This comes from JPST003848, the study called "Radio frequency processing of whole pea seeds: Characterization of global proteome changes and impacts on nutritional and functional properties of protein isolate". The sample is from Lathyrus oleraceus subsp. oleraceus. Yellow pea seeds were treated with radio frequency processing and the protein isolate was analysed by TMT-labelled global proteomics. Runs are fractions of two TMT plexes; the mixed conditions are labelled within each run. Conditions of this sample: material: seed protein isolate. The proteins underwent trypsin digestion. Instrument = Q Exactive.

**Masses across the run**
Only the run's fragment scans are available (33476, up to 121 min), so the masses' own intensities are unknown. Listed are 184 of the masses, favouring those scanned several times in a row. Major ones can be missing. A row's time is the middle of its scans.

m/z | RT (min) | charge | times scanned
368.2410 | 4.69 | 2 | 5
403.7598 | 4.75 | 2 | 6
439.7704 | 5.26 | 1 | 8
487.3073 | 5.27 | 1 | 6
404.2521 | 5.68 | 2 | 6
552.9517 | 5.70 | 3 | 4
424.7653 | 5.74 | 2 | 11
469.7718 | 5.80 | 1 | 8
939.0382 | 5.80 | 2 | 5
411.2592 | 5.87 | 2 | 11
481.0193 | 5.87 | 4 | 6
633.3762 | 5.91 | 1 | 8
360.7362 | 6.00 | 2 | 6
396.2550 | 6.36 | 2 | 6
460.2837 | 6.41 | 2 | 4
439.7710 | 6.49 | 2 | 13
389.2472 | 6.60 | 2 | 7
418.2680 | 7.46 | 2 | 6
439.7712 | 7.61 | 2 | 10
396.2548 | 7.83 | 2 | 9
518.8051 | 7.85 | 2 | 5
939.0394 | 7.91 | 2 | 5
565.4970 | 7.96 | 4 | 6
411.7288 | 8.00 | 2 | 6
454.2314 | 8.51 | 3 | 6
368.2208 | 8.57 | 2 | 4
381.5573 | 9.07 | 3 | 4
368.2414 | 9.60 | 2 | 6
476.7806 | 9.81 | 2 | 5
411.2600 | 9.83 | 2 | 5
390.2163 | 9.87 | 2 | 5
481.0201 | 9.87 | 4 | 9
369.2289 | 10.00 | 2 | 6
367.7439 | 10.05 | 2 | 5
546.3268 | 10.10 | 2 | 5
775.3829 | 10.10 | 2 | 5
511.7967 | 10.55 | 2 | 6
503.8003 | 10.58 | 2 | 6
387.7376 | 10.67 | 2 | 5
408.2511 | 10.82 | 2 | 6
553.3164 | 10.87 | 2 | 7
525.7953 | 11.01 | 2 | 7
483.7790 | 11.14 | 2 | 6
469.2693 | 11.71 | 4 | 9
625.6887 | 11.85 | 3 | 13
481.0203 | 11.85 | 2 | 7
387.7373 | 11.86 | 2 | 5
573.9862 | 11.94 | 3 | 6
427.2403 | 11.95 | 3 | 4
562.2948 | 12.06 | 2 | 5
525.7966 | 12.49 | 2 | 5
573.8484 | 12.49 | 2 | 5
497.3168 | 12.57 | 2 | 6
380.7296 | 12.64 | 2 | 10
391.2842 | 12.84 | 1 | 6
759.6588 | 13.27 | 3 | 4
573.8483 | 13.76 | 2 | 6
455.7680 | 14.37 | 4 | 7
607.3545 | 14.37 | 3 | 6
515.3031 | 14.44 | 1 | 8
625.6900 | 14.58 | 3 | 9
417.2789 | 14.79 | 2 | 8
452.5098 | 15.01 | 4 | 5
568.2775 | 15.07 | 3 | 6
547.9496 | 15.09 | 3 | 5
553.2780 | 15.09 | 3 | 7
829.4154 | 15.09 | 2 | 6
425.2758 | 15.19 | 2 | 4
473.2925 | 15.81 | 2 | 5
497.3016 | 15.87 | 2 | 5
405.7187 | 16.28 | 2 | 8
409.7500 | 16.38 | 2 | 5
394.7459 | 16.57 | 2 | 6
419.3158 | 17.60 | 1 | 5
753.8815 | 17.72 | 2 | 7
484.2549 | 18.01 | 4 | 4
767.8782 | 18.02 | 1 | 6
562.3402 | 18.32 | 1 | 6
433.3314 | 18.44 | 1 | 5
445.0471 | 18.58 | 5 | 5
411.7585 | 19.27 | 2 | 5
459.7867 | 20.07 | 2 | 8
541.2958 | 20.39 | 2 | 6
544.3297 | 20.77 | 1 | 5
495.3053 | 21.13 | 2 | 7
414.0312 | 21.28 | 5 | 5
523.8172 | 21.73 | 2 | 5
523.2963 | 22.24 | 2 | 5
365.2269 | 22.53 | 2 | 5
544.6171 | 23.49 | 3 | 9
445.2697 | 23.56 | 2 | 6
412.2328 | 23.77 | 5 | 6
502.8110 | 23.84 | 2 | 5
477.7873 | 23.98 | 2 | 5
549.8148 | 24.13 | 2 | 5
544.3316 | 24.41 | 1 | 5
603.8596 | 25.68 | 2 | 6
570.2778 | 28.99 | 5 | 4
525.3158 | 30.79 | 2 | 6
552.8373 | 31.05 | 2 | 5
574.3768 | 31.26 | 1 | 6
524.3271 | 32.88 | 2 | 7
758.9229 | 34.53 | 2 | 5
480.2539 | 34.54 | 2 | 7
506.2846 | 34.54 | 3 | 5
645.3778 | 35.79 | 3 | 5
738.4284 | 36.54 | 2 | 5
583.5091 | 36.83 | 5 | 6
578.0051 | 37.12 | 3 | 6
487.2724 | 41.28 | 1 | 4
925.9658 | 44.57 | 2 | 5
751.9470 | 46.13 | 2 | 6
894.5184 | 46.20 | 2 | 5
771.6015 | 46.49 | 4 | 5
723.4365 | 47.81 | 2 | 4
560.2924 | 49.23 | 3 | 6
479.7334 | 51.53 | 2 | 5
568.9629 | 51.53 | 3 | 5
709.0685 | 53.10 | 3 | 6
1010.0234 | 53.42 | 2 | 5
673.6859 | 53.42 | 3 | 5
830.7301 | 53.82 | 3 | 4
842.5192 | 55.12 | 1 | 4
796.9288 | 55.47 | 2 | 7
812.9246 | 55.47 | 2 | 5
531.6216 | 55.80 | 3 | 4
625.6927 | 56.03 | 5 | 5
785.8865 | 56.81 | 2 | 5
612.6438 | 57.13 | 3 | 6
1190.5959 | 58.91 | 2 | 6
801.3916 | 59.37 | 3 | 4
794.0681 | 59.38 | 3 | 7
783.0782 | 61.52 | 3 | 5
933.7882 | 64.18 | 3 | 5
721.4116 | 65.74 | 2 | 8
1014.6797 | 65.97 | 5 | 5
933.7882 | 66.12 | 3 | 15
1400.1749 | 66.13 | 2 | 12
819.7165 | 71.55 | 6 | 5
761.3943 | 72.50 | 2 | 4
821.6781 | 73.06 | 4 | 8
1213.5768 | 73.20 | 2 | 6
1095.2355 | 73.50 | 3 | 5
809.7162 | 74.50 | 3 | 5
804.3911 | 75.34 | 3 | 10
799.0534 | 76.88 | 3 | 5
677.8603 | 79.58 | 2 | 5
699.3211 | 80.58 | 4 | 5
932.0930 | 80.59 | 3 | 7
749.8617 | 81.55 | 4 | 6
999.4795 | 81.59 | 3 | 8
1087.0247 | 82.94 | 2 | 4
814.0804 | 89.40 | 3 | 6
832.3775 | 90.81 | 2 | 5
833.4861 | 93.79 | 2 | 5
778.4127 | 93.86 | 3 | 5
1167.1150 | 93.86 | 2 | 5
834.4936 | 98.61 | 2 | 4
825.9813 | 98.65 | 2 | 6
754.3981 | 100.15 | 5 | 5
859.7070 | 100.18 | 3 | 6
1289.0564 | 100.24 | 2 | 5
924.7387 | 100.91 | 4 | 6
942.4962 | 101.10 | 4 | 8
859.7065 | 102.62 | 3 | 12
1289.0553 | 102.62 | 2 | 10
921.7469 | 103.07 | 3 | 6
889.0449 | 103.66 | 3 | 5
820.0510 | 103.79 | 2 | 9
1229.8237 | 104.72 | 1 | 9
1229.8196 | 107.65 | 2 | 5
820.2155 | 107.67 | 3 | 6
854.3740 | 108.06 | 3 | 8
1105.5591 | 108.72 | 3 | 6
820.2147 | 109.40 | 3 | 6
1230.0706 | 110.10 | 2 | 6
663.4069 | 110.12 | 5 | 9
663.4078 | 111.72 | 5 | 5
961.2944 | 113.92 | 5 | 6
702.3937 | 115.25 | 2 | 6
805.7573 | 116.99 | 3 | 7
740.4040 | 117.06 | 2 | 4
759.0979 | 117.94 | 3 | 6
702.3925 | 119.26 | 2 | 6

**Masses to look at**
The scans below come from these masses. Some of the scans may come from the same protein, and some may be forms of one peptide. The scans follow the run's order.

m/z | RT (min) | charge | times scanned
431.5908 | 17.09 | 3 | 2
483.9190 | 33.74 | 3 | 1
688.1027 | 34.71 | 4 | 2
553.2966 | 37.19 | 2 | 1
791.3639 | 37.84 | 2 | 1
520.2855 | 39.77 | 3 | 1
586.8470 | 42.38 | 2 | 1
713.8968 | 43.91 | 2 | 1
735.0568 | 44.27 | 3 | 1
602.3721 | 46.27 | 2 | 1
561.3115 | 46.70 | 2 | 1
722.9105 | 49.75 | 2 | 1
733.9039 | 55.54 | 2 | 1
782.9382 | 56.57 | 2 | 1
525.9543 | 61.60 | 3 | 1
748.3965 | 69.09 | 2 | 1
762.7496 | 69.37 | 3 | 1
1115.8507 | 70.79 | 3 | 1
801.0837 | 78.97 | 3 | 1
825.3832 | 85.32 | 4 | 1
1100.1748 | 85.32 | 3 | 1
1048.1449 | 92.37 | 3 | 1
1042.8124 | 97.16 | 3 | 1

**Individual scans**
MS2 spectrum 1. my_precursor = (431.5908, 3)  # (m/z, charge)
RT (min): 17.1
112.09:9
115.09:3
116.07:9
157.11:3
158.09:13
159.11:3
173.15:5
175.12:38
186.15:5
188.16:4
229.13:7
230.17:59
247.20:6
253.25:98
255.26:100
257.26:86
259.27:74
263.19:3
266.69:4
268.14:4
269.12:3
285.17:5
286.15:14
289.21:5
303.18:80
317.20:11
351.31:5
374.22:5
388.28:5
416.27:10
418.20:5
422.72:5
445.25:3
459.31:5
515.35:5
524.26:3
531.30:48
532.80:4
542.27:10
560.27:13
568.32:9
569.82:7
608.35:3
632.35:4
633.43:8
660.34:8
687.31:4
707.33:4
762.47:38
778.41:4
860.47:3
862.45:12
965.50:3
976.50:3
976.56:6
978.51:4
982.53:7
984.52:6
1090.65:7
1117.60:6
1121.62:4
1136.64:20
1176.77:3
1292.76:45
Labelled peaks: {"230.17": "intact tag", "531.30": "b3+", "1292.76": "parent+", "762.47": "y4+", "175.12": "y1+", "158.09": "y1-NH3+", "317.20": "b1+", "416.27": "b2+", "112.09": "imm R-NH3", "660.34": "b4+", "633.43": "y3+", "976.56": "y6+", "515.35": "y2-NH3+", "388.28": "a2+", "289.21": "a1+", "632.35": "a4+", "266.69": "y2++", "860.47": "y5-NH3+", "157.11": "y1-H2O+"}
Proposed peptide: (tmt)-SVDETK(tmt)R 99%

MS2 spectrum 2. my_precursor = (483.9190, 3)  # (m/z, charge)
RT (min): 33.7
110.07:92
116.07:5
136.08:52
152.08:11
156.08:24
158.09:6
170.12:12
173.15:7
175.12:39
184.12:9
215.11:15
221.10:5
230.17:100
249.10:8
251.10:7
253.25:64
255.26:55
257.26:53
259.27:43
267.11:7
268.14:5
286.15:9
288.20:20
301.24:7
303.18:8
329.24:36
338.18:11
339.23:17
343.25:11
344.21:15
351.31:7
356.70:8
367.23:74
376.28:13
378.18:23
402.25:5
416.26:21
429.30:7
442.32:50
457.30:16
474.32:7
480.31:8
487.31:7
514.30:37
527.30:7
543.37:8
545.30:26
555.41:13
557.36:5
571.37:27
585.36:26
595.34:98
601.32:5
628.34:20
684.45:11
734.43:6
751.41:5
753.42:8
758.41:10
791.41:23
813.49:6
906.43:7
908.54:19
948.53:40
Labelled peaks: {"230.17": "intact tag", "595.34": "b3+", "110.07": "imm H", "367.23": "b1+", "136.08": "imm Y", "175.12": "y1+", "545.30": "y4+", "791.41": "y6-CH4SO+", "416.26": "y3+", "628.34": "y5-CH4SO+", "339.23": "a1+", "758.41": "b4+", "286.15": "y2-NH3+", "184.12": "b1++", "480.31": "b2+", "303.18": "y2+", "906.43": "y7-CH4SO+", "527.30": "y4-H2O+", "158.09": "y1-NH3+"}
Proposed peptide: (tmt)-HIDYM(ox)ELQR 95%

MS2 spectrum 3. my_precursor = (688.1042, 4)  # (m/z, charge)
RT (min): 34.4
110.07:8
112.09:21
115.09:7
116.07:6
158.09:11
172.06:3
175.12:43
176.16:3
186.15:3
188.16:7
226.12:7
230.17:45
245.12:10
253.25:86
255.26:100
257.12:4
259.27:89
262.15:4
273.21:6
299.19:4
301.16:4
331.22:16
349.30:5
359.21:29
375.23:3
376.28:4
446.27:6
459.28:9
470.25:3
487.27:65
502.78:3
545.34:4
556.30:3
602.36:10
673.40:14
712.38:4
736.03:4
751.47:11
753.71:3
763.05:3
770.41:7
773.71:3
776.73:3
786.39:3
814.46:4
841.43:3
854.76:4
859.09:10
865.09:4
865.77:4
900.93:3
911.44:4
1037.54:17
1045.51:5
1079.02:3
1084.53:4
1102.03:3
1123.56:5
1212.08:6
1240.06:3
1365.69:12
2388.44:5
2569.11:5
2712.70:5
Labelled peaks: none made
Proposed peptide: unassigned

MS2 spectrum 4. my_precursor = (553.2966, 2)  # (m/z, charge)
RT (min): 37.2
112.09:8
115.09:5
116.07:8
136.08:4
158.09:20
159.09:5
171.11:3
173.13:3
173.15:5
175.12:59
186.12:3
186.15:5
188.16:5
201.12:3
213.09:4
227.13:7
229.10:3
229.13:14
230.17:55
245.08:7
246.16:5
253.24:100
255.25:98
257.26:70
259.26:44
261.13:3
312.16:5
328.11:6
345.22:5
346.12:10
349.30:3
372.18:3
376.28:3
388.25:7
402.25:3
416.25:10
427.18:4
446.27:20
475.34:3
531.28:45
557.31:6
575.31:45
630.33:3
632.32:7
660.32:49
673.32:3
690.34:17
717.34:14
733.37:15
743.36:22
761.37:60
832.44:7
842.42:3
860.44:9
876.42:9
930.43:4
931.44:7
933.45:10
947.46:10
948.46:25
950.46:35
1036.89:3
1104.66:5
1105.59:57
Labelled peaks: {"761.37": "b4+", "175.12": "y1+", "1105.59": "parent+", "230.17": "intact tag", "660.32": "b3+", "575.31": "y5+", "531.28": "b2+", "743.36": "b4-H2O+", "446.27": "y4+", "158.09": "y1-NH3+", "690.34": "y6+", "733.37": "a4+", "229.13": "y2-NH3+", "416.25": "b1+", "346.12": "int DET", "860.44": "b5+", "112.09": "imm R-NH3", "388.25": "a1+", "832.44": "a5+", "632.32": "a3+", "557.31": "y5-H2O+", "328.11": "int DET-H2O", "159.09": "imm W", "345.22": "y3+", "246.16": "y2+", "842.42": "b5-H2O+", "673.32": "y6-NH3+"}
Proposed peptide: (tmt)-WDETVAR 99%

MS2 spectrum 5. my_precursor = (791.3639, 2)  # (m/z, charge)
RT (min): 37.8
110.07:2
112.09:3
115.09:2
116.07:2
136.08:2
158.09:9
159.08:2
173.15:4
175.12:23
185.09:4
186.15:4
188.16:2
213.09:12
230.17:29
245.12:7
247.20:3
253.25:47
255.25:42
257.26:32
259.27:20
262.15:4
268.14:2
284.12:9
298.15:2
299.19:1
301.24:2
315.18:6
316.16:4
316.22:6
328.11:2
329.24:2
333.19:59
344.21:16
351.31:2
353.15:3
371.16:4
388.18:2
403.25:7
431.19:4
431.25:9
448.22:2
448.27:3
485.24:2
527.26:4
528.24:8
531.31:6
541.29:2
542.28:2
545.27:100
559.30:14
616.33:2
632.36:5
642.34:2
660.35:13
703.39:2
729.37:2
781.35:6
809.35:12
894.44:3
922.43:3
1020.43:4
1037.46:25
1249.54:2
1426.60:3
Labelled peaks: {"545.27": "y5+", "333.19": "y3+", "230.17": "intact tag", "1037.46": "b7+", "175.12": "y1+", "344.21": "b1+", "559.30": "b3+", "660.35": "b4+", "809.35": "b5+", "213.09": "int DP", "431.25": "b2+", "284.12": "int PDA", "158.09": "y1-NH3+", "528.24": "y5-NH3+", "403.25": "a2+", "245.12": "y2-NH3+", "316.22": "a1+", "531.31": "a3+", "781.35": "a5+", "315.18": "y3-H2O+", "632.36": "a4+", "316.16": "y3-NH3+", "527.26": "y5-H2O+", "431.19": "y4-NH3+", "1020.43": "b7-NH3+", "371.16": "int PDAS", "262.15": "y2+", "185.09": "int DP-CO", "112.09": "imm R-NH3", "894.44": "a6+", "922.43": "b6+", "642.34": "b4-H2O+", "159.08": "int AS", "328.11": "int DPD", "541.29": "b3-H2O+", "1249.54": "b9+", "542.28": "b3-NH3+", "448.22": "y4+"}
Proposed peptide: [+229.1629]-NSQTC[+45.9877]LDPDASR 90%

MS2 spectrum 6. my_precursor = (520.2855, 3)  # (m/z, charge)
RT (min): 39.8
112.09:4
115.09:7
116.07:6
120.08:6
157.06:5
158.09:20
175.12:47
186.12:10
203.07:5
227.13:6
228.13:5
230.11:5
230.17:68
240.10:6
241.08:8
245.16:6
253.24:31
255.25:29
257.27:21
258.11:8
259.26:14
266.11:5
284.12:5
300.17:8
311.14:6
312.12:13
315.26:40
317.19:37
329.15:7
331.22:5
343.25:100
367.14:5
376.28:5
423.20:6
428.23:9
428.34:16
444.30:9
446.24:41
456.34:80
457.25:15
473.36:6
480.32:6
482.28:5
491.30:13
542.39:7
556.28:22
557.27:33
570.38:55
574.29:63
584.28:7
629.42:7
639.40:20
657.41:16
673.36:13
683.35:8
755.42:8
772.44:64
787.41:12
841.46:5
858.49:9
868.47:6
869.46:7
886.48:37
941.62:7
Labelled peaks: {"343.25": "b1+", "456.34": "b2+", "230.17": "intact tag", "772.44": "b5+", "574.29": "y5+", "570.38": "b3+", "175.12": "y1+", "446.24": "y4+", "315.26": "a1+", "317.19": "y3+", "886.48": "b6+", "557.27": "y5-NH3+", "556.28": "y5-H2O+", "158.09": "y1-NH3+", "639.40": "b4-H2O+", "657.41": "b4+", "428.34": "a2+", "673.36": "y6+", "787.41": "y7+", "428.23": "y4-H2O+", "858.49": "a6+", "258.11": "int QE", "300.17": "y3-NH3+", "755.42": "b5-NH3+", "629.42": "a4+", "869.46": "b6-NH3+", "542.39": "a3+", "329.15": "int DNV", "240.10": "int QE-H2O", "868.47": "b6-H2O+", "230.11": "int QE-CO", "228.13": "int IN", "203.07": "int SD", "112.09": "imm R-NH3"}
Proposed peptide: (tmt)-IINSDNVQEAAR 99%

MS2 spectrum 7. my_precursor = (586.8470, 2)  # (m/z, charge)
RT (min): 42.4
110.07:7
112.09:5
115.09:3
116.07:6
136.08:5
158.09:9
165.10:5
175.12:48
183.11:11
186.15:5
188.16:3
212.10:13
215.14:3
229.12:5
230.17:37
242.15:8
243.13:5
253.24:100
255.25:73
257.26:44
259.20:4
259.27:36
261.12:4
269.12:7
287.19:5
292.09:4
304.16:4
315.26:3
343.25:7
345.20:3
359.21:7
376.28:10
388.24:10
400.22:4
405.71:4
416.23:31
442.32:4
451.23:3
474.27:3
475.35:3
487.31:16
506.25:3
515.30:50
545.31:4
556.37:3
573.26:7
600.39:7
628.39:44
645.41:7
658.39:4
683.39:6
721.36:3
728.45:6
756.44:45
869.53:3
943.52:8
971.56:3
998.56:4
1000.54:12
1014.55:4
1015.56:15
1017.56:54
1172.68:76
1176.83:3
Labelled peaks: {"1172.68": "parent+", "515.30": "b3+", "175.12": "y1+", "756.44": "b5+", "628.39": "b4+", "230.17": "intact tag", "416.23": "b2+", "487.31": "a3+", "388.24": "a2+", "158.09": "y1-NH3+", "600.39": "a4+", "728.45": "a5+", "287.19": "b1+", "112.09": "imm R-NH3", "658.39": "y5+", "259.20": "a1+", "998.56": "b7+", "545.31": "y4+", "400.22": "y3-NH3+", "304.16": "y2+", "869.53": "b6+"}
Proposed peptide: (tmt)-GEVLQLER 99%

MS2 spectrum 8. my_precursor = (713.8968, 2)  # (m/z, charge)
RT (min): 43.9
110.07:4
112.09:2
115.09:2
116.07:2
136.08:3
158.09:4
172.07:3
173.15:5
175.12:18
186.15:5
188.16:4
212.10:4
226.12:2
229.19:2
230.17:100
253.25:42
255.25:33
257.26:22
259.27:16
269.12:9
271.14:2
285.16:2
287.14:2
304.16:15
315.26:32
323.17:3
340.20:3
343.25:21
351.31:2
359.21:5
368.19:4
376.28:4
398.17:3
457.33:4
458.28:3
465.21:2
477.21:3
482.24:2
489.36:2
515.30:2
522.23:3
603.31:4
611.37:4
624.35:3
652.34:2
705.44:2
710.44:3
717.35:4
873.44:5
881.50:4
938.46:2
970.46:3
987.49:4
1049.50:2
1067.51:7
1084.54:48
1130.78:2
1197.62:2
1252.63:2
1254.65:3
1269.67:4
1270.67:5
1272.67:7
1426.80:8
Labelled peaks: {"230.17": "intact tag", "1084.54": "y10+", "315.26": "a1+", "343.25": "b1+", "175.12": "y1+", "304.16": "y2+", "269.12": "int PNG", "1067.51": "y10-NH3+", "873.44": "y8+", "611.37": "b4+", "158.09": "y1-NH3+", "987.49": "y9+", "368.19": "int PNGV", "717.35": "y6+", "881.50": "b7+", "603.31": "y5+", "710.44": "b5+", "970.46": "y9-NH3+", "285.16": "int NGI", "271.14": "int NGV", "112.09": "imm R-NH3", "482.24": "int PNGVN", "287.14": "y2-NH3+"}
Proposed peptide: (tmt)-IPNGVNGIEER 99%

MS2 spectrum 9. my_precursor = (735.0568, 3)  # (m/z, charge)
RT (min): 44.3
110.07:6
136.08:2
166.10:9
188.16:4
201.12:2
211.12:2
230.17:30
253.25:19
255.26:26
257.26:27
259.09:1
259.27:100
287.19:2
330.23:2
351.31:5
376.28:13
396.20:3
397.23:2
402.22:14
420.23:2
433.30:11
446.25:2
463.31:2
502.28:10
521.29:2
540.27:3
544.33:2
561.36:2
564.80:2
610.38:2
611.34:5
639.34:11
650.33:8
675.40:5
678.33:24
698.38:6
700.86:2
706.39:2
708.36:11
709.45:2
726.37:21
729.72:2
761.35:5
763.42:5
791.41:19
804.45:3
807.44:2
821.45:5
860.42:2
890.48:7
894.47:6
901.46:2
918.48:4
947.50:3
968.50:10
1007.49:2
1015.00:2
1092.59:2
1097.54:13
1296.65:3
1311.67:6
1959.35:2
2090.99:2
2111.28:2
Labelled peaks: {"230.17": "intact tag", "726.37": "b5+", "376.28": "y1+", "1097.54": "b8+", "639.34": "b4+", "708.36": "b5-H2O+", "968.50": "b7+", "502.28": "b3+", "110.07": "imm H", "894.47": "y6+", "698.38": "a5+", "611.34": "a4+", "821.45": "b6-H2O+", "540.27": "b8-H2O++", "420.23": "b6++", "706.39": "y4+", "807.44": "y5+"}
Proposed peptide: (tmt)-SGQHSIEELVSTSNEK(tmt) 99%

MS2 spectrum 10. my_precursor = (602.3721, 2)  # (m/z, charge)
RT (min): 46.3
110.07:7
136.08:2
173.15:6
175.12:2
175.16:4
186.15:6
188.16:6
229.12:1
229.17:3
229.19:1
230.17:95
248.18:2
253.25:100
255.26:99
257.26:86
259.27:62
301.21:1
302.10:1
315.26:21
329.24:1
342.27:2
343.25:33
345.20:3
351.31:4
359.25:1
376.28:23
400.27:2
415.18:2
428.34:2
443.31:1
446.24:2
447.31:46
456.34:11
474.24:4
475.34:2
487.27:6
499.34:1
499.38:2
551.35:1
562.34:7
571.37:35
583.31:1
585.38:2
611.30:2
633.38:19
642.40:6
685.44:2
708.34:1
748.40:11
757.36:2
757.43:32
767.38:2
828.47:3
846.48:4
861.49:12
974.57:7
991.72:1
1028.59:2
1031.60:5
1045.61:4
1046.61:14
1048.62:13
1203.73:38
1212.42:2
Labelled peaks: {"230.17": "intact tag", "447.31": "y2+", "1203.73": "parent+", "571.37": "b3+", "343.25": "b1+", "757.43": "b5+", "376.28": "y1+", "315.26": "a1+", "633.38": "y4+", "861.49": "y6+", "456.34": "b2+", "748.40": "y5+", "562.34": "y3+", "642.40": "b4+", "828.47": "b6+", "428.34": "a2+", "415.18": "int LDAD", "359.25": "y1-NH3+", "302.10": "int DAD"}
Proposed peptide: (tmt)-LLDADAK(tmt) 99%

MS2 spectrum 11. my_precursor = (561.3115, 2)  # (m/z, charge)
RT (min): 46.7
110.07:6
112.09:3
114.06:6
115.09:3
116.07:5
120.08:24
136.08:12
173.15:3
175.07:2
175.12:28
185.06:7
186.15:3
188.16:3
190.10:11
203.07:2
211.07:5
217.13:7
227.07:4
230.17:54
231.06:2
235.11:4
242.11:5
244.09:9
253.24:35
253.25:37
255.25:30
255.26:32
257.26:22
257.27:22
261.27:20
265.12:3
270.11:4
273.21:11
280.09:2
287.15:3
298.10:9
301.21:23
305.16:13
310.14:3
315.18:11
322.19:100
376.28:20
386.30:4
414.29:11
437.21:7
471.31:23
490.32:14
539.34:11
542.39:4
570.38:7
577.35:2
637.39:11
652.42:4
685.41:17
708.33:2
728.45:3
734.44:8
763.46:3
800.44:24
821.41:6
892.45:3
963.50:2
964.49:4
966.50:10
Labelled peaks: {"322.19": "y2+", "230.17": "intact tag", "175.12": "y1+", "120.08": "imm F", "800.44": "b6+", "471.31": "b3+", "301.21": "b1+", "685.41": "b5+", "305.16": "y2-NH3+", "273.21": "a1+", "414.29": "b2+", "570.38": "b4+", "437.21": "y3+", "821.41": "y7+", "542.39": "a4+", "386.30": "a2+", "112.09": "imm R-NH3", "708.33": "y6+"}
Proposed peptide: (tmt)-ALGVDDFR 99%

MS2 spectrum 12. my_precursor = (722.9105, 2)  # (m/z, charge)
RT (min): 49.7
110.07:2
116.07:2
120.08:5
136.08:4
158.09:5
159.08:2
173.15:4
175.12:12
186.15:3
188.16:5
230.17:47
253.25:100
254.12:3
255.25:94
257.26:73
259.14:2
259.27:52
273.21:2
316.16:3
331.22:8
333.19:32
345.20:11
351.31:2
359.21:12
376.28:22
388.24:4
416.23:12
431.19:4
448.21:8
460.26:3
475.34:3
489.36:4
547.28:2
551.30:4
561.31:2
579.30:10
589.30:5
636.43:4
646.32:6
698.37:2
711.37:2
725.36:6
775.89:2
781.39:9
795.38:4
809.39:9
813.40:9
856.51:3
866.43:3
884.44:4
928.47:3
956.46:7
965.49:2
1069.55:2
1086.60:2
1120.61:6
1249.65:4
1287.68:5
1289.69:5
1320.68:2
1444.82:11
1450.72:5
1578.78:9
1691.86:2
Labelled peaks: {"230.17": "intact tag", "376.28": "y1+", "359.21": "b1+", "809.39": "b5+", "781.39": "a5+", "331.22": "a1+", "956.46": "b6+", "646.32": "b4+", "120.08": "imm F", "589.30": "b3+", "489.36": "y2+", "636.43": "y3+", "136.08": "imm Y", "460.26": "b2+", "856.51": "y5+", "561.31": "a3+", "1069.55": "b7+", "1086.60": "y7+"}
Proposed peptide: (tmt)-ETEGYFIK(tmt) 90%
Probable co-eluting peptide: (tmt)-DAYFSAIDGTR (2+, m/z 722.87): y1+ 175.12, y3+ 333.19, b2+ 416.23, y4+ 448.21, b3+ 579.30, b5+ 813.40, y8+ 866.43, b6+ 884.44

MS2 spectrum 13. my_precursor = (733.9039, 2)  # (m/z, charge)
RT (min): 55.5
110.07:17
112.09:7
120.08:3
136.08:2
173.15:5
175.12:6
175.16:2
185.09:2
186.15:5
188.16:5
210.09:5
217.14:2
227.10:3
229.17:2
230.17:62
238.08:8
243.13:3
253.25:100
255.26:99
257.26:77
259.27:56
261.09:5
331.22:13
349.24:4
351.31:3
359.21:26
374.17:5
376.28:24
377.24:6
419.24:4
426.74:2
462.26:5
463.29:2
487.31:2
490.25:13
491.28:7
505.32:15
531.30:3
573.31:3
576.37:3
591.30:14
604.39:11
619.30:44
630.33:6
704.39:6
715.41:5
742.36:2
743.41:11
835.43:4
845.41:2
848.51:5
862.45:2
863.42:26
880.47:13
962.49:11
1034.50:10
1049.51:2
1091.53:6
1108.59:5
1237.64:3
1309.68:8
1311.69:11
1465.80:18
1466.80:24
Labelled peaks: {"230.17": "intact tag", "619.30": "b3+", "359.21": "b1+", "863.42": "b5+", "376.28": "y1+", "1466.80": "parent+", "505.32": "y2+", "591.30": "a3+", "331.22": "a1+", "490.25": "b2+", "604.39": "y3+", "962.49": "b6+", "1091.53": "b7+", "848.51": "y5+", "1108.59": "y7+", "462.26": "a2+", "374.17": "int MEL", "835.43": "a5+", "487.31": "y2-H2O+", "845.41": "b5-H2O+"}
Proposed peptide: (tmt)-EMELMVEK(tmt) 99%

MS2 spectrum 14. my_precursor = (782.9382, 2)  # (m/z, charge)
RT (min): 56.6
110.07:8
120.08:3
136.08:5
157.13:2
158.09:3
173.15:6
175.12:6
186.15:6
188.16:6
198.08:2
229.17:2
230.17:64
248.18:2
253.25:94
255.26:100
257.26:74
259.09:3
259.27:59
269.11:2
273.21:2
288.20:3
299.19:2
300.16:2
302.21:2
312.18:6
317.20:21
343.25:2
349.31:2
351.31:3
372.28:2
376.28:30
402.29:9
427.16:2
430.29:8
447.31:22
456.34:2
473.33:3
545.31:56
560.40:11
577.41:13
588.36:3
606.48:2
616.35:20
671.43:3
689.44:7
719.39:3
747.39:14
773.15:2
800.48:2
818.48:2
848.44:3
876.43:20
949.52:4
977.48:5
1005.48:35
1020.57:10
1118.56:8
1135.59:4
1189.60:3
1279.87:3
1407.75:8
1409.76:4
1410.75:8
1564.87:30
Labelled peaks: {"230.17": "intact tag", "545.31": "b3+", "1005.48": "b7+", "376.28": "y1+", "1564.87": "parent+", "447.31": "y2+", "317.20": "b1+", "616.35": "b4+", "876.43": "b6+", "747.39": "b5+", "560.40": "y3+", "1020.57": "y7+", "402.29": "a2+", "430.29": "b2+", "1118.56": "b8+", "689.44": "y4+", "977.48": "a7+", "1135.59": "y8+", "949.52": "y6+", "1189.60": "b9+", "848.44": "a6+", "671.43": "y4-H2O+", "588.36": "a4+", "818.48": "y5+", "300.16": "int IDA", "800.48": "y5-H2O+"}
Proposed peptide: (tmt)-SIDAMEEIAK(tmt) 99%

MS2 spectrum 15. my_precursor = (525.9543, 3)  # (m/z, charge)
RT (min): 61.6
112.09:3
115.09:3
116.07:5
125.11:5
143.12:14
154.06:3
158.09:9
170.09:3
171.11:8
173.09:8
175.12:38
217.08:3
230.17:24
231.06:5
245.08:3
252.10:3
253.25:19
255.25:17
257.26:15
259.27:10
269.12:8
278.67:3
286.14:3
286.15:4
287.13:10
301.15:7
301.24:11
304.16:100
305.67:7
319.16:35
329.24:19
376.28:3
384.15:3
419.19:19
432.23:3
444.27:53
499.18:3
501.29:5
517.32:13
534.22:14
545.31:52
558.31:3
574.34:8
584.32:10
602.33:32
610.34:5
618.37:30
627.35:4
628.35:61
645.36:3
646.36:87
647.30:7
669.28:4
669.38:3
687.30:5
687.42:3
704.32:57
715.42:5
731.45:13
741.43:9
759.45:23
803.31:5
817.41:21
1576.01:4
Labelled peaks: {"304.16": "y2+", "646.36": "b4+", "628.35": "b4-H2O+", "704.32": "y6+", "444.27": "b2+", "545.31": "b3+", "175.12": "y1+", "618.37": "a4+", "230.17": "intact tag", "759.45": "b5+", "817.41": "y7+", "329.24": "b1+", "419.19": "y3+", "534.22": "y4+", "143.12": "int LG-CO", "517.32": "a3+", "731.45": "a5+", "301.24": "a1+", "287.13": "y2-NH3+", "158.09": "y1-NH3+", "741.43": "b5-H2O+", "171.11": "int LG", "647.30": "y5+", "231.06": "int DD", "687.30": "y6-NH3+", "286.15": "y2-H2O+", "245.08": "int DE", "286.14": "int GLD", "217.08": "int DT", "112.09": "imm R-NH3"}
Proposed peptide: (tmt)-VDTTILGLDDER 99%

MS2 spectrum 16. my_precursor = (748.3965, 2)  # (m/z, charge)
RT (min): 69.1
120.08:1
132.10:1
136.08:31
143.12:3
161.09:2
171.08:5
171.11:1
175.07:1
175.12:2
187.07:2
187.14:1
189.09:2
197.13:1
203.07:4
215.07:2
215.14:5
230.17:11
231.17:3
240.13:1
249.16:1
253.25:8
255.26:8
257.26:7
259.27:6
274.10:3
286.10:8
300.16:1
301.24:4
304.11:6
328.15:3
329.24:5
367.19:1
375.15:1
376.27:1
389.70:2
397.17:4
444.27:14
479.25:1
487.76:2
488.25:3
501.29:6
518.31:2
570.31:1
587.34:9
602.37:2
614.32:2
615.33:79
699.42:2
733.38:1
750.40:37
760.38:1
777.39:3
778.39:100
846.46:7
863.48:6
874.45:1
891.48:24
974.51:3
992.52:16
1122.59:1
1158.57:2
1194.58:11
Labelled peaks: {"778.39": "b5+", "615.33": "b4+", "750.40": "a5+", "136.08": "imm Y", "891.48": "b6+", "992.52": "b7+", "444.27": "b2+", "1194.58": "b9+", "230.17": "intact tag", "587.34": "a4+", "286.10": "int TSD-H2O", "863.48": "a6+", "501.29": "b3+", "304.11": "int TSD", "329.24": "b1+", "215.14": "int IT", "171.08": "int TS-H2O", "203.07": "int SD", "301.24": "a1+", "274.10": "int SDA", "974.51": "b7-H2O+", "231.17": "y2+", "143.12": "int AV-CO", "189.09": "int TS", "161.09": "int TS-CO", "187.07": "int DA", "197.13": "int IT-H2O", "375.15": "int TSDA", "760.38": "b5-H2O+", "874.45": "b6-NH3+", "132.10": "y1+", "171.11": "int AV", "175.07": "int SD-CO", "187.14": "int IT-CO"}
Proposed peptide: (tmt)-VDGNYITSDAVI 99%

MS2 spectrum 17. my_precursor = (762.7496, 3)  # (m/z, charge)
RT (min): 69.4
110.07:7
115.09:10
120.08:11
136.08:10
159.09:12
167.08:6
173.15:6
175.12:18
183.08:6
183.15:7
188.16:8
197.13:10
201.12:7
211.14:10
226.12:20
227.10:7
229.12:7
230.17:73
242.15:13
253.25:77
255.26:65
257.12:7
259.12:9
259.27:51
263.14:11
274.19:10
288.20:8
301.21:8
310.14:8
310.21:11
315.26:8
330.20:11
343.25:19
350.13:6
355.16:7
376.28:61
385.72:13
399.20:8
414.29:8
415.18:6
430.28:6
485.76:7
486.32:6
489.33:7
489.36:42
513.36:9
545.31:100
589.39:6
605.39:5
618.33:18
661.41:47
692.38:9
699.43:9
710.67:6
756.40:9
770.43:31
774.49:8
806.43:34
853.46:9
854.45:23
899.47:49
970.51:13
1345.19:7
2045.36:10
Labelled peaks: {"545.31": "b3+", "230.17": "intact tag", "376.28": "y1+", "899.47": "b6+", "661.41": "y4+", "489.36": "y2+", "770.43": "b5+", "343.25": "b1+", "970.51": "b7+", "242.15": "int AIG", "315.26": "a1+", "774.49": "y5+", "355.16": "int PQE", "430.28": "b2+", "415.18": "int IDDA"}
Proposed peptide: (tmt)-LSDPQEAQIDDAIGDLK(tmt) 99%

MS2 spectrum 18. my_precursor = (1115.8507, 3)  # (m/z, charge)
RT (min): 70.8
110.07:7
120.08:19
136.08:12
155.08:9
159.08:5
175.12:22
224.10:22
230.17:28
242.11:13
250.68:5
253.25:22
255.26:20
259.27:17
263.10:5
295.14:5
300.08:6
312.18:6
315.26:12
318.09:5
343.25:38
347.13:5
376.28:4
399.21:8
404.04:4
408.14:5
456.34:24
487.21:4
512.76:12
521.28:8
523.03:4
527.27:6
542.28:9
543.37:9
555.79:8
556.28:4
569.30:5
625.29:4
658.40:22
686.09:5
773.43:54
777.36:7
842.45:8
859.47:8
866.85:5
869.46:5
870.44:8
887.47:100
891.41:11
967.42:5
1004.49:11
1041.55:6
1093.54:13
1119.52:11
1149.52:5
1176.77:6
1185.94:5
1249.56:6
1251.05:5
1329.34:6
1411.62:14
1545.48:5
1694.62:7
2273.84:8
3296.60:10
Labelled peaks: {"887.47": "b6+", "773.43": "b5+", "343.25": "b1+", "230.17": "intact tag", "456.34": "b2+", "175.12": "y1+", "224.10": "int PGS-H2O", "658.40": "b4+", "120.08": "imm F", "1411.62": "y11+", "242.11": "int PGS", "315.26": "a1+", "136.08": "imm Y", "1119.52": "y9+", "1004.49": "y8+", "891.41": "y7+", "155.08": "int PG", "543.37": "b3+", "870.44": "b6-NH3+", "859.47": "a6+", "399.21": "y3+", "777.36": "y6+", "110.07": "imm H", "527.27": "y4+", "300.08": "int SDD-H2O", "1041.55": "b8+", "312.18": "y2+", "869.46": "b6-H2O+", "159.08": "int SA", "408.14": "int YED", "263.10": "int FD", "318.09": "int SDD"}
Proposed peptide: (tmt)-IISDDNPGSASAFDDSLYEDLNSYQSHR 99%

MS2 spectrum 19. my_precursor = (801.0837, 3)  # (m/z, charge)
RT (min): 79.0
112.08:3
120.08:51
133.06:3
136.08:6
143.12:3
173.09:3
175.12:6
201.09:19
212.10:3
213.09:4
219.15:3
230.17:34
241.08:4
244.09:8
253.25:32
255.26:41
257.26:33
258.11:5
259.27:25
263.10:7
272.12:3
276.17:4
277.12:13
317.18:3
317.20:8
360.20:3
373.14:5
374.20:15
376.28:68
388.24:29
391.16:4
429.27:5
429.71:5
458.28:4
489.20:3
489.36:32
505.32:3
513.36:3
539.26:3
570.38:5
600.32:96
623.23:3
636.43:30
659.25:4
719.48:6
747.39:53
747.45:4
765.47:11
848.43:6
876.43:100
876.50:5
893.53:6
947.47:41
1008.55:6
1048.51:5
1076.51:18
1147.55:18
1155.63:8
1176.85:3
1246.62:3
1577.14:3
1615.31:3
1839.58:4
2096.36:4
Labelled peaks: {"876.43": "b6+", "600.32": "b4+", "376.28": "y1+", "747.39": "b5+", "120.08": "imm F", "947.47": "b7+", "230.17": "intact tag", "489.36": "y2+", "636.43": "y3+", "388.24": "b2+", "201.09": "int EA", "1076.51": "b8+", "1147.55": "b9+", "277.12": "int FE", "765.47": "y4+", "244.09": "int DQ", "317.20": "b1+", "1155.63": "y7+", "263.10": "int DF", "1008.55": "y6+", "893.53": "y5+", "848.43": "a6+", "258.11": "int QE", "1048.51": "a8+", "876.50": "y5-NH3+", "373.14": "int DQE", "213.09": "int PD", "747.45": "y4-H2O+", "391.16": "int FDQ", "272.12": "int AEA", "173.09": "int EA-CO", "1246.62": "b10+", "489.20": "int PDFE"}
Proposed peptide: (tmt)-SAPDFEAEAVFDQEFIK(tmt) 99%

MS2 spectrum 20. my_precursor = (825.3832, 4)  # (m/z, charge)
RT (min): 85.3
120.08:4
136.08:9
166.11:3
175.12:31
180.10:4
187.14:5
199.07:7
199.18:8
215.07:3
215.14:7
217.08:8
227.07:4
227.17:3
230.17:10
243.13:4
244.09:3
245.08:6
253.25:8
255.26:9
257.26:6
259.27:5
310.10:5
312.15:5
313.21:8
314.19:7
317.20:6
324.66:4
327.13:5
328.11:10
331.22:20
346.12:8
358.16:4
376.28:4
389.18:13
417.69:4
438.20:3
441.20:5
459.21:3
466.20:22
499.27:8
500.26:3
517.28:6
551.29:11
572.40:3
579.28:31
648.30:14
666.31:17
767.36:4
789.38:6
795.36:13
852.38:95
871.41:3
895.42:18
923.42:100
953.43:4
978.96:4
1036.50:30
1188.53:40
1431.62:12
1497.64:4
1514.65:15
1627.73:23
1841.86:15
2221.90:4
Labelled peaks: {"923.42": "b7+", "852.38": "b6+", "1188.53": "y9+", "579.28": "b3+", "175.12": "y1+", "1036.50": "b8+", "1627.73": "y14-CH4SO+", "466.20": "b2+", "331.22": "y2+", "895.42": "a7+", "666.31": "b4+", "1841.86": "y16-CH4SO+", "1514.65": "y13-CH4SO+", "648.30": "b4-H2O+", "795.36": "b5+", "1431.62": "y12+", "551.29": "a3+", "328.11": "int EDT-H2O", "230.17": "intact tag", "136.08": "imm Y", "499.27": "y4-H2O+", "217.08": "int SE", "313.21": "y2-H2O+", "199.18": "int II-CO", "346.12": "int EDT", "215.14": "int TL", "314.19": "y2-NH3+", "199.07": "int SE-H2O", "317.20": "b1+", "517.28": "y4+", "245.08": "int ED", "187.14": "int TL-CO", "767.36": "a5+", "243.13": "int IE", "953.43": "y16++", "358.16": "int IED", "227.07": "int ED-H2O", "227.17": "int II", "500.26": "y4-NH3+", "244.09": "int GAD", "438.20": "a2+", "459.21": "int IEDT", "166.11": "y2++"}
Proposed peptide: [+229.1629]-SC[+45.9877]ISEGAIIEDTLLM[+15.9949]GADYYETDADRR 90%

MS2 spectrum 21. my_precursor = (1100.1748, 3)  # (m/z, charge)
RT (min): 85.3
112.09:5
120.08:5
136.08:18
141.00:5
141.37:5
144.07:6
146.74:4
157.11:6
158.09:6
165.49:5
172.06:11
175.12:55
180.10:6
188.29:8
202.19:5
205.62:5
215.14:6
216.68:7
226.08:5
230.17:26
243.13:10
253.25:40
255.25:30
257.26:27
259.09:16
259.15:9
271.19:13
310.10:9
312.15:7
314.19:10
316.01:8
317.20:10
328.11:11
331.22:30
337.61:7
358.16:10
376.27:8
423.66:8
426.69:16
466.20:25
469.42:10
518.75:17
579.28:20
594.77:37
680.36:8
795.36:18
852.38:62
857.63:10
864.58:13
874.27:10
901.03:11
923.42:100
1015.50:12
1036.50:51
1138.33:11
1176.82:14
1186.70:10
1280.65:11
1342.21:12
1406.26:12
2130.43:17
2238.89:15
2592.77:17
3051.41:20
Same neutral mass as scan 20, in a different charge state and at about the same time. Recurring here: scan 20's b2+, b3+, b5+, b6+, b7+, b8+, y1+ and y2+.
Labelled peaks: {"923.42": "b7+", "852.38": "b6+", "175.12": "y1+", "1036.50": "b8+", "594.77": "y9++", "331.22": "y2+", "230.17": "intact tag", "466.20": "b2+", "579.28": "b3+", "795.36": "b5+", "136.08": "imm Y", "317.20": "b1+", "243.13": "int IE", "358.16": "int IED", "314.19": "y2-NH3+", "259.15": "y4++", "215.14": "int TL", "157.11": "y1-H2O+", "158.09": "y1-NH3+", "112.09": "imm R-NH3"}
Proposed peptide: [+229.1629]-SC[+45.9877]ISEGAIIEDTLLM[+15.9949]GADYYETDADRR 90%

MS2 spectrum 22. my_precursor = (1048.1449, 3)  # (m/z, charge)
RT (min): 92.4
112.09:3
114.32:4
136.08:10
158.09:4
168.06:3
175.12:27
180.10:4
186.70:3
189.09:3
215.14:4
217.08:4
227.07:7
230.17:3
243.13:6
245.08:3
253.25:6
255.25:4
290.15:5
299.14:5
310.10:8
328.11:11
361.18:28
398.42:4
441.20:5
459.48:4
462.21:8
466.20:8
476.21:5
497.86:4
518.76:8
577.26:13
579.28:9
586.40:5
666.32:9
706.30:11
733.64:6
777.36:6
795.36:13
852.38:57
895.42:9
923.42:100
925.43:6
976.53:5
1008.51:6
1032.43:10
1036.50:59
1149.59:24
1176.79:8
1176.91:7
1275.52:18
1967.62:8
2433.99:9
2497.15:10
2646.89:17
Compared with scan 21, this peptide measures about 156.09 Da lighter. Shared peaks include that scan's b2+, b3+, b5+, b6+, b7+, b8+ and y1+.
Labelled peaks: {"923.42": "b7+", "1036.50": "b8+", "852.38": "b6+", "361.18": "y3+", "175.12": "y1+", "1149.59": "b9+", "1275.52": "y11+", "795.36": "b5+", "577.26": "y5+", "706.30": "y6+", "136.08": "imm Y", "1032.43": "y8+", "666.32": "b4+", "895.42": "a7+", "579.28": "b3+", "466.20": "b2+", "227.07": "int ED-H2O", "243.13": "int IE", "1008.51": "a8+", "476.21": "y4+", "290.15": "y2+", "217.08": "int SE", "215.14": "int TL", "158.09": "y1-NH3+", "245.08": "int ED", "189.09": "int SE-CO", "112.09": "imm R-NH3", "230.17": "intact tag"}
Proposed peptide: [+229.1629]-SC[+45.9877]ISEGAIIEDTLLM[+15.9949]GADYYETDADR 90%

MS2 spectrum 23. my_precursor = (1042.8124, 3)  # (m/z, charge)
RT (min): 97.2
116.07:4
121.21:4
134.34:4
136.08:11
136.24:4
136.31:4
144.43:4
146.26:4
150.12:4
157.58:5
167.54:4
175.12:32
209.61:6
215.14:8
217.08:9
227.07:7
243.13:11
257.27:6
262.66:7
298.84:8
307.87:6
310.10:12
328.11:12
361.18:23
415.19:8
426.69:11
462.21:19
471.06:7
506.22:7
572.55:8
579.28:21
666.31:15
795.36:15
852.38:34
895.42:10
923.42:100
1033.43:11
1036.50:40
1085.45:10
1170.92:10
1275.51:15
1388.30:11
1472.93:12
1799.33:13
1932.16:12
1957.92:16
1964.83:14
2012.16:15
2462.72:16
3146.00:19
Relative to scan 22, the neutral mass is about 16.00 Da lighter. The peaks in common include scan 22's b4+, b5+, b6+, b7+, b8+, y1+, y3+ and y11+.
Labelled peaks: {"923.42": "b7+", "1036.50": "b8+", "852.38": "b6+", "175.12": "y1+", "361.18": "y3+", "579.28": "b3+", "795.36": "b5+", "1275.51": "y11+", "666.31": "b4+", "136.08": "imm Y", "243.13": "int IE", "895.42": "a7+", "217.08": "int SE", "215.14": "int TL"}
Proposed peptide: [+229.1629]-SC[+45.9877]ISEGAIIEDTLLMGADYYETDADR 90%

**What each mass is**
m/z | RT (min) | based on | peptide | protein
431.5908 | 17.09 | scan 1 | (tmt)-SVDETK(tmt)R | thioredoxin-dependent peroxiredoxin (A0A9D4XUG1)
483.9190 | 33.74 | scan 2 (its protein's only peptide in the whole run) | (tmt)-HIDYM(ox)ELQR | Fe2OG dioxygenase domain-containing protein (A0A9D4VLA9) (rests on one peptide)
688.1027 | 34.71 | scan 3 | unknown | -
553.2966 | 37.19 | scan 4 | (tmt)-WDETVAR | dihydropyrimidinase (A0A9D4Y6S0)
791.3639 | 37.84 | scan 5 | [+229.1629]-NSQTC[+45.9877]LDPDASR | Glucose-1-phosphate adenylyltransferase (A0A9D5AFT4)
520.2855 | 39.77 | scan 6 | (tmt)-IINSDNVQEAAR | Glucose-1-phosphate adenylyltransferase (A0A9D5AFT4)
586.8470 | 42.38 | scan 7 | (tmt)-GEVLQLER | glutamate--tRNA ligase (A0A9D4WDU0)
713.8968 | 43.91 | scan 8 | (tmt)-IPNGVNGIEER | dihydropyrimidinase (A0A9D4Y6S0)
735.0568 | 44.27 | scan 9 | (tmt)-SGQHSIEELVSTSNEK(tmt) | MICOS complex subunit MIC60 (A0A9D4VIQ2)
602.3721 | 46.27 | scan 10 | (tmt)-LLDADAK(tmt) | Short-chain alcohol dehydrogenase (A0A9D5BH61)
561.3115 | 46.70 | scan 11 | (tmt)-ALGVDDFR | a variant or close relative of dihydropyrimidinase (A0A9D4Y6S0)
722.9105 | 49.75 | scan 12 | (tmt)-ETEGYFIK(tmt) | Glucose-1-phosphate adenylyltransferase (A0A9D5AFT4)
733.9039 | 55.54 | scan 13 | (tmt)-EMELMVEK(tmt) | dihydropyrimidinase (A0A9D4Y6S0)
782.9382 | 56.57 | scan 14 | (tmt)-SIDAMEEIAK(tmt) | dihydropyrimidinase (A0A9D4Y6S0)
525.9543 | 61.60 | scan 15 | (tmt)-VDTTILGLDDER | Glucose-1-phosphate adenylyltransferase (A0A9D5AFT4)
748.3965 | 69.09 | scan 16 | (tmt)-VDGNYITSDAVI | Short-chain alcohol dehydrogenase (A0A9D5BH61)
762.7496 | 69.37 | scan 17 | (tmt)-LSDPQEAQIDDAIGDLK(tmt) | MICOS complex subunit MIC60 (A0A9D4VIQ2)
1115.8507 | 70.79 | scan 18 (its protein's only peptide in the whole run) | (tmt)-IISDDNPGSASAFDDSLYEDLNSYQSHR | GBF-interacting protein 1 N-terminal domain-containing protein (A0A9D4VKX4) (rests on one peptide)
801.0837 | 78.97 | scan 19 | (tmt)-SAPDFEAEAVFDQEFIK(tmt) | thioredoxin-dependent peroxiredoxin (A0A9D4XUG1)
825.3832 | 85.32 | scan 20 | [+229.1629]-SC[+45.9877]ISEGAIIEDTLLM[+15.9949]GADYYETDADRR | Glucose-1-phosphate adenylyltransferase (A0A9D5AFT4)
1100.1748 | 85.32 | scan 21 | [+229.1629]-SC[+45.9877]ISEGAIIEDTLLM[+15.9949]GADYYETDADRR | Glucose-1-phosphate adenylyltransferase (A0A9D5AFT4)
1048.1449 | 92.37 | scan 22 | [+229.1629]-SC[+45.9877]ISEGAIIEDTLLM[+15.9949]GADYYETDADR | Glucose-1-phosphate adenylyltransferase (A0A9D5AFT4)
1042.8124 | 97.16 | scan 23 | [+229.1629]-SC[+45.9877]ISEGAIIEDTLLMGADYYETDADR | Glucose-1-phosphate adenylyltransferase (A0A9D5AFT4)

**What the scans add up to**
- Scans 1 and 19: 2 peptides of thioredoxin-dependent peroxiredoxin (KIW84_031243, A0A9D4XUG1). These scans cover residues 76-92 and 217-223 of its 264 residues.
- Scans 4, 8, 11, 13 and 14: 5 peptides of dihydropyrimidinase (KIW84_020585, A0A9D4Y6S0) or of its close relatives.
- Scans 5, 6, 12, 15, 20, 21, 22 and 23: 6 peptides of Glucose-1-phosphate adenylyltransferase (KIW84_053106, A0A9D5AFT4). These scans cover residues 73-84, 274-285, 418-444 and 479-498 of its 516 residues.
- Scans 9 and 17: 2 peptides of MICOS complex subunit MIC60 (KIW84_071414, A0A9D4VIQ2). These scans cover residues 94-126 of its 650 residues.
- Scans 10 and 16: 2 peptides of Short-chain alcohol dehydrogenase (KIW84_012208, A0A9D5BH61). These scans cover residues 207-213 and 257-268 of its 268 residues.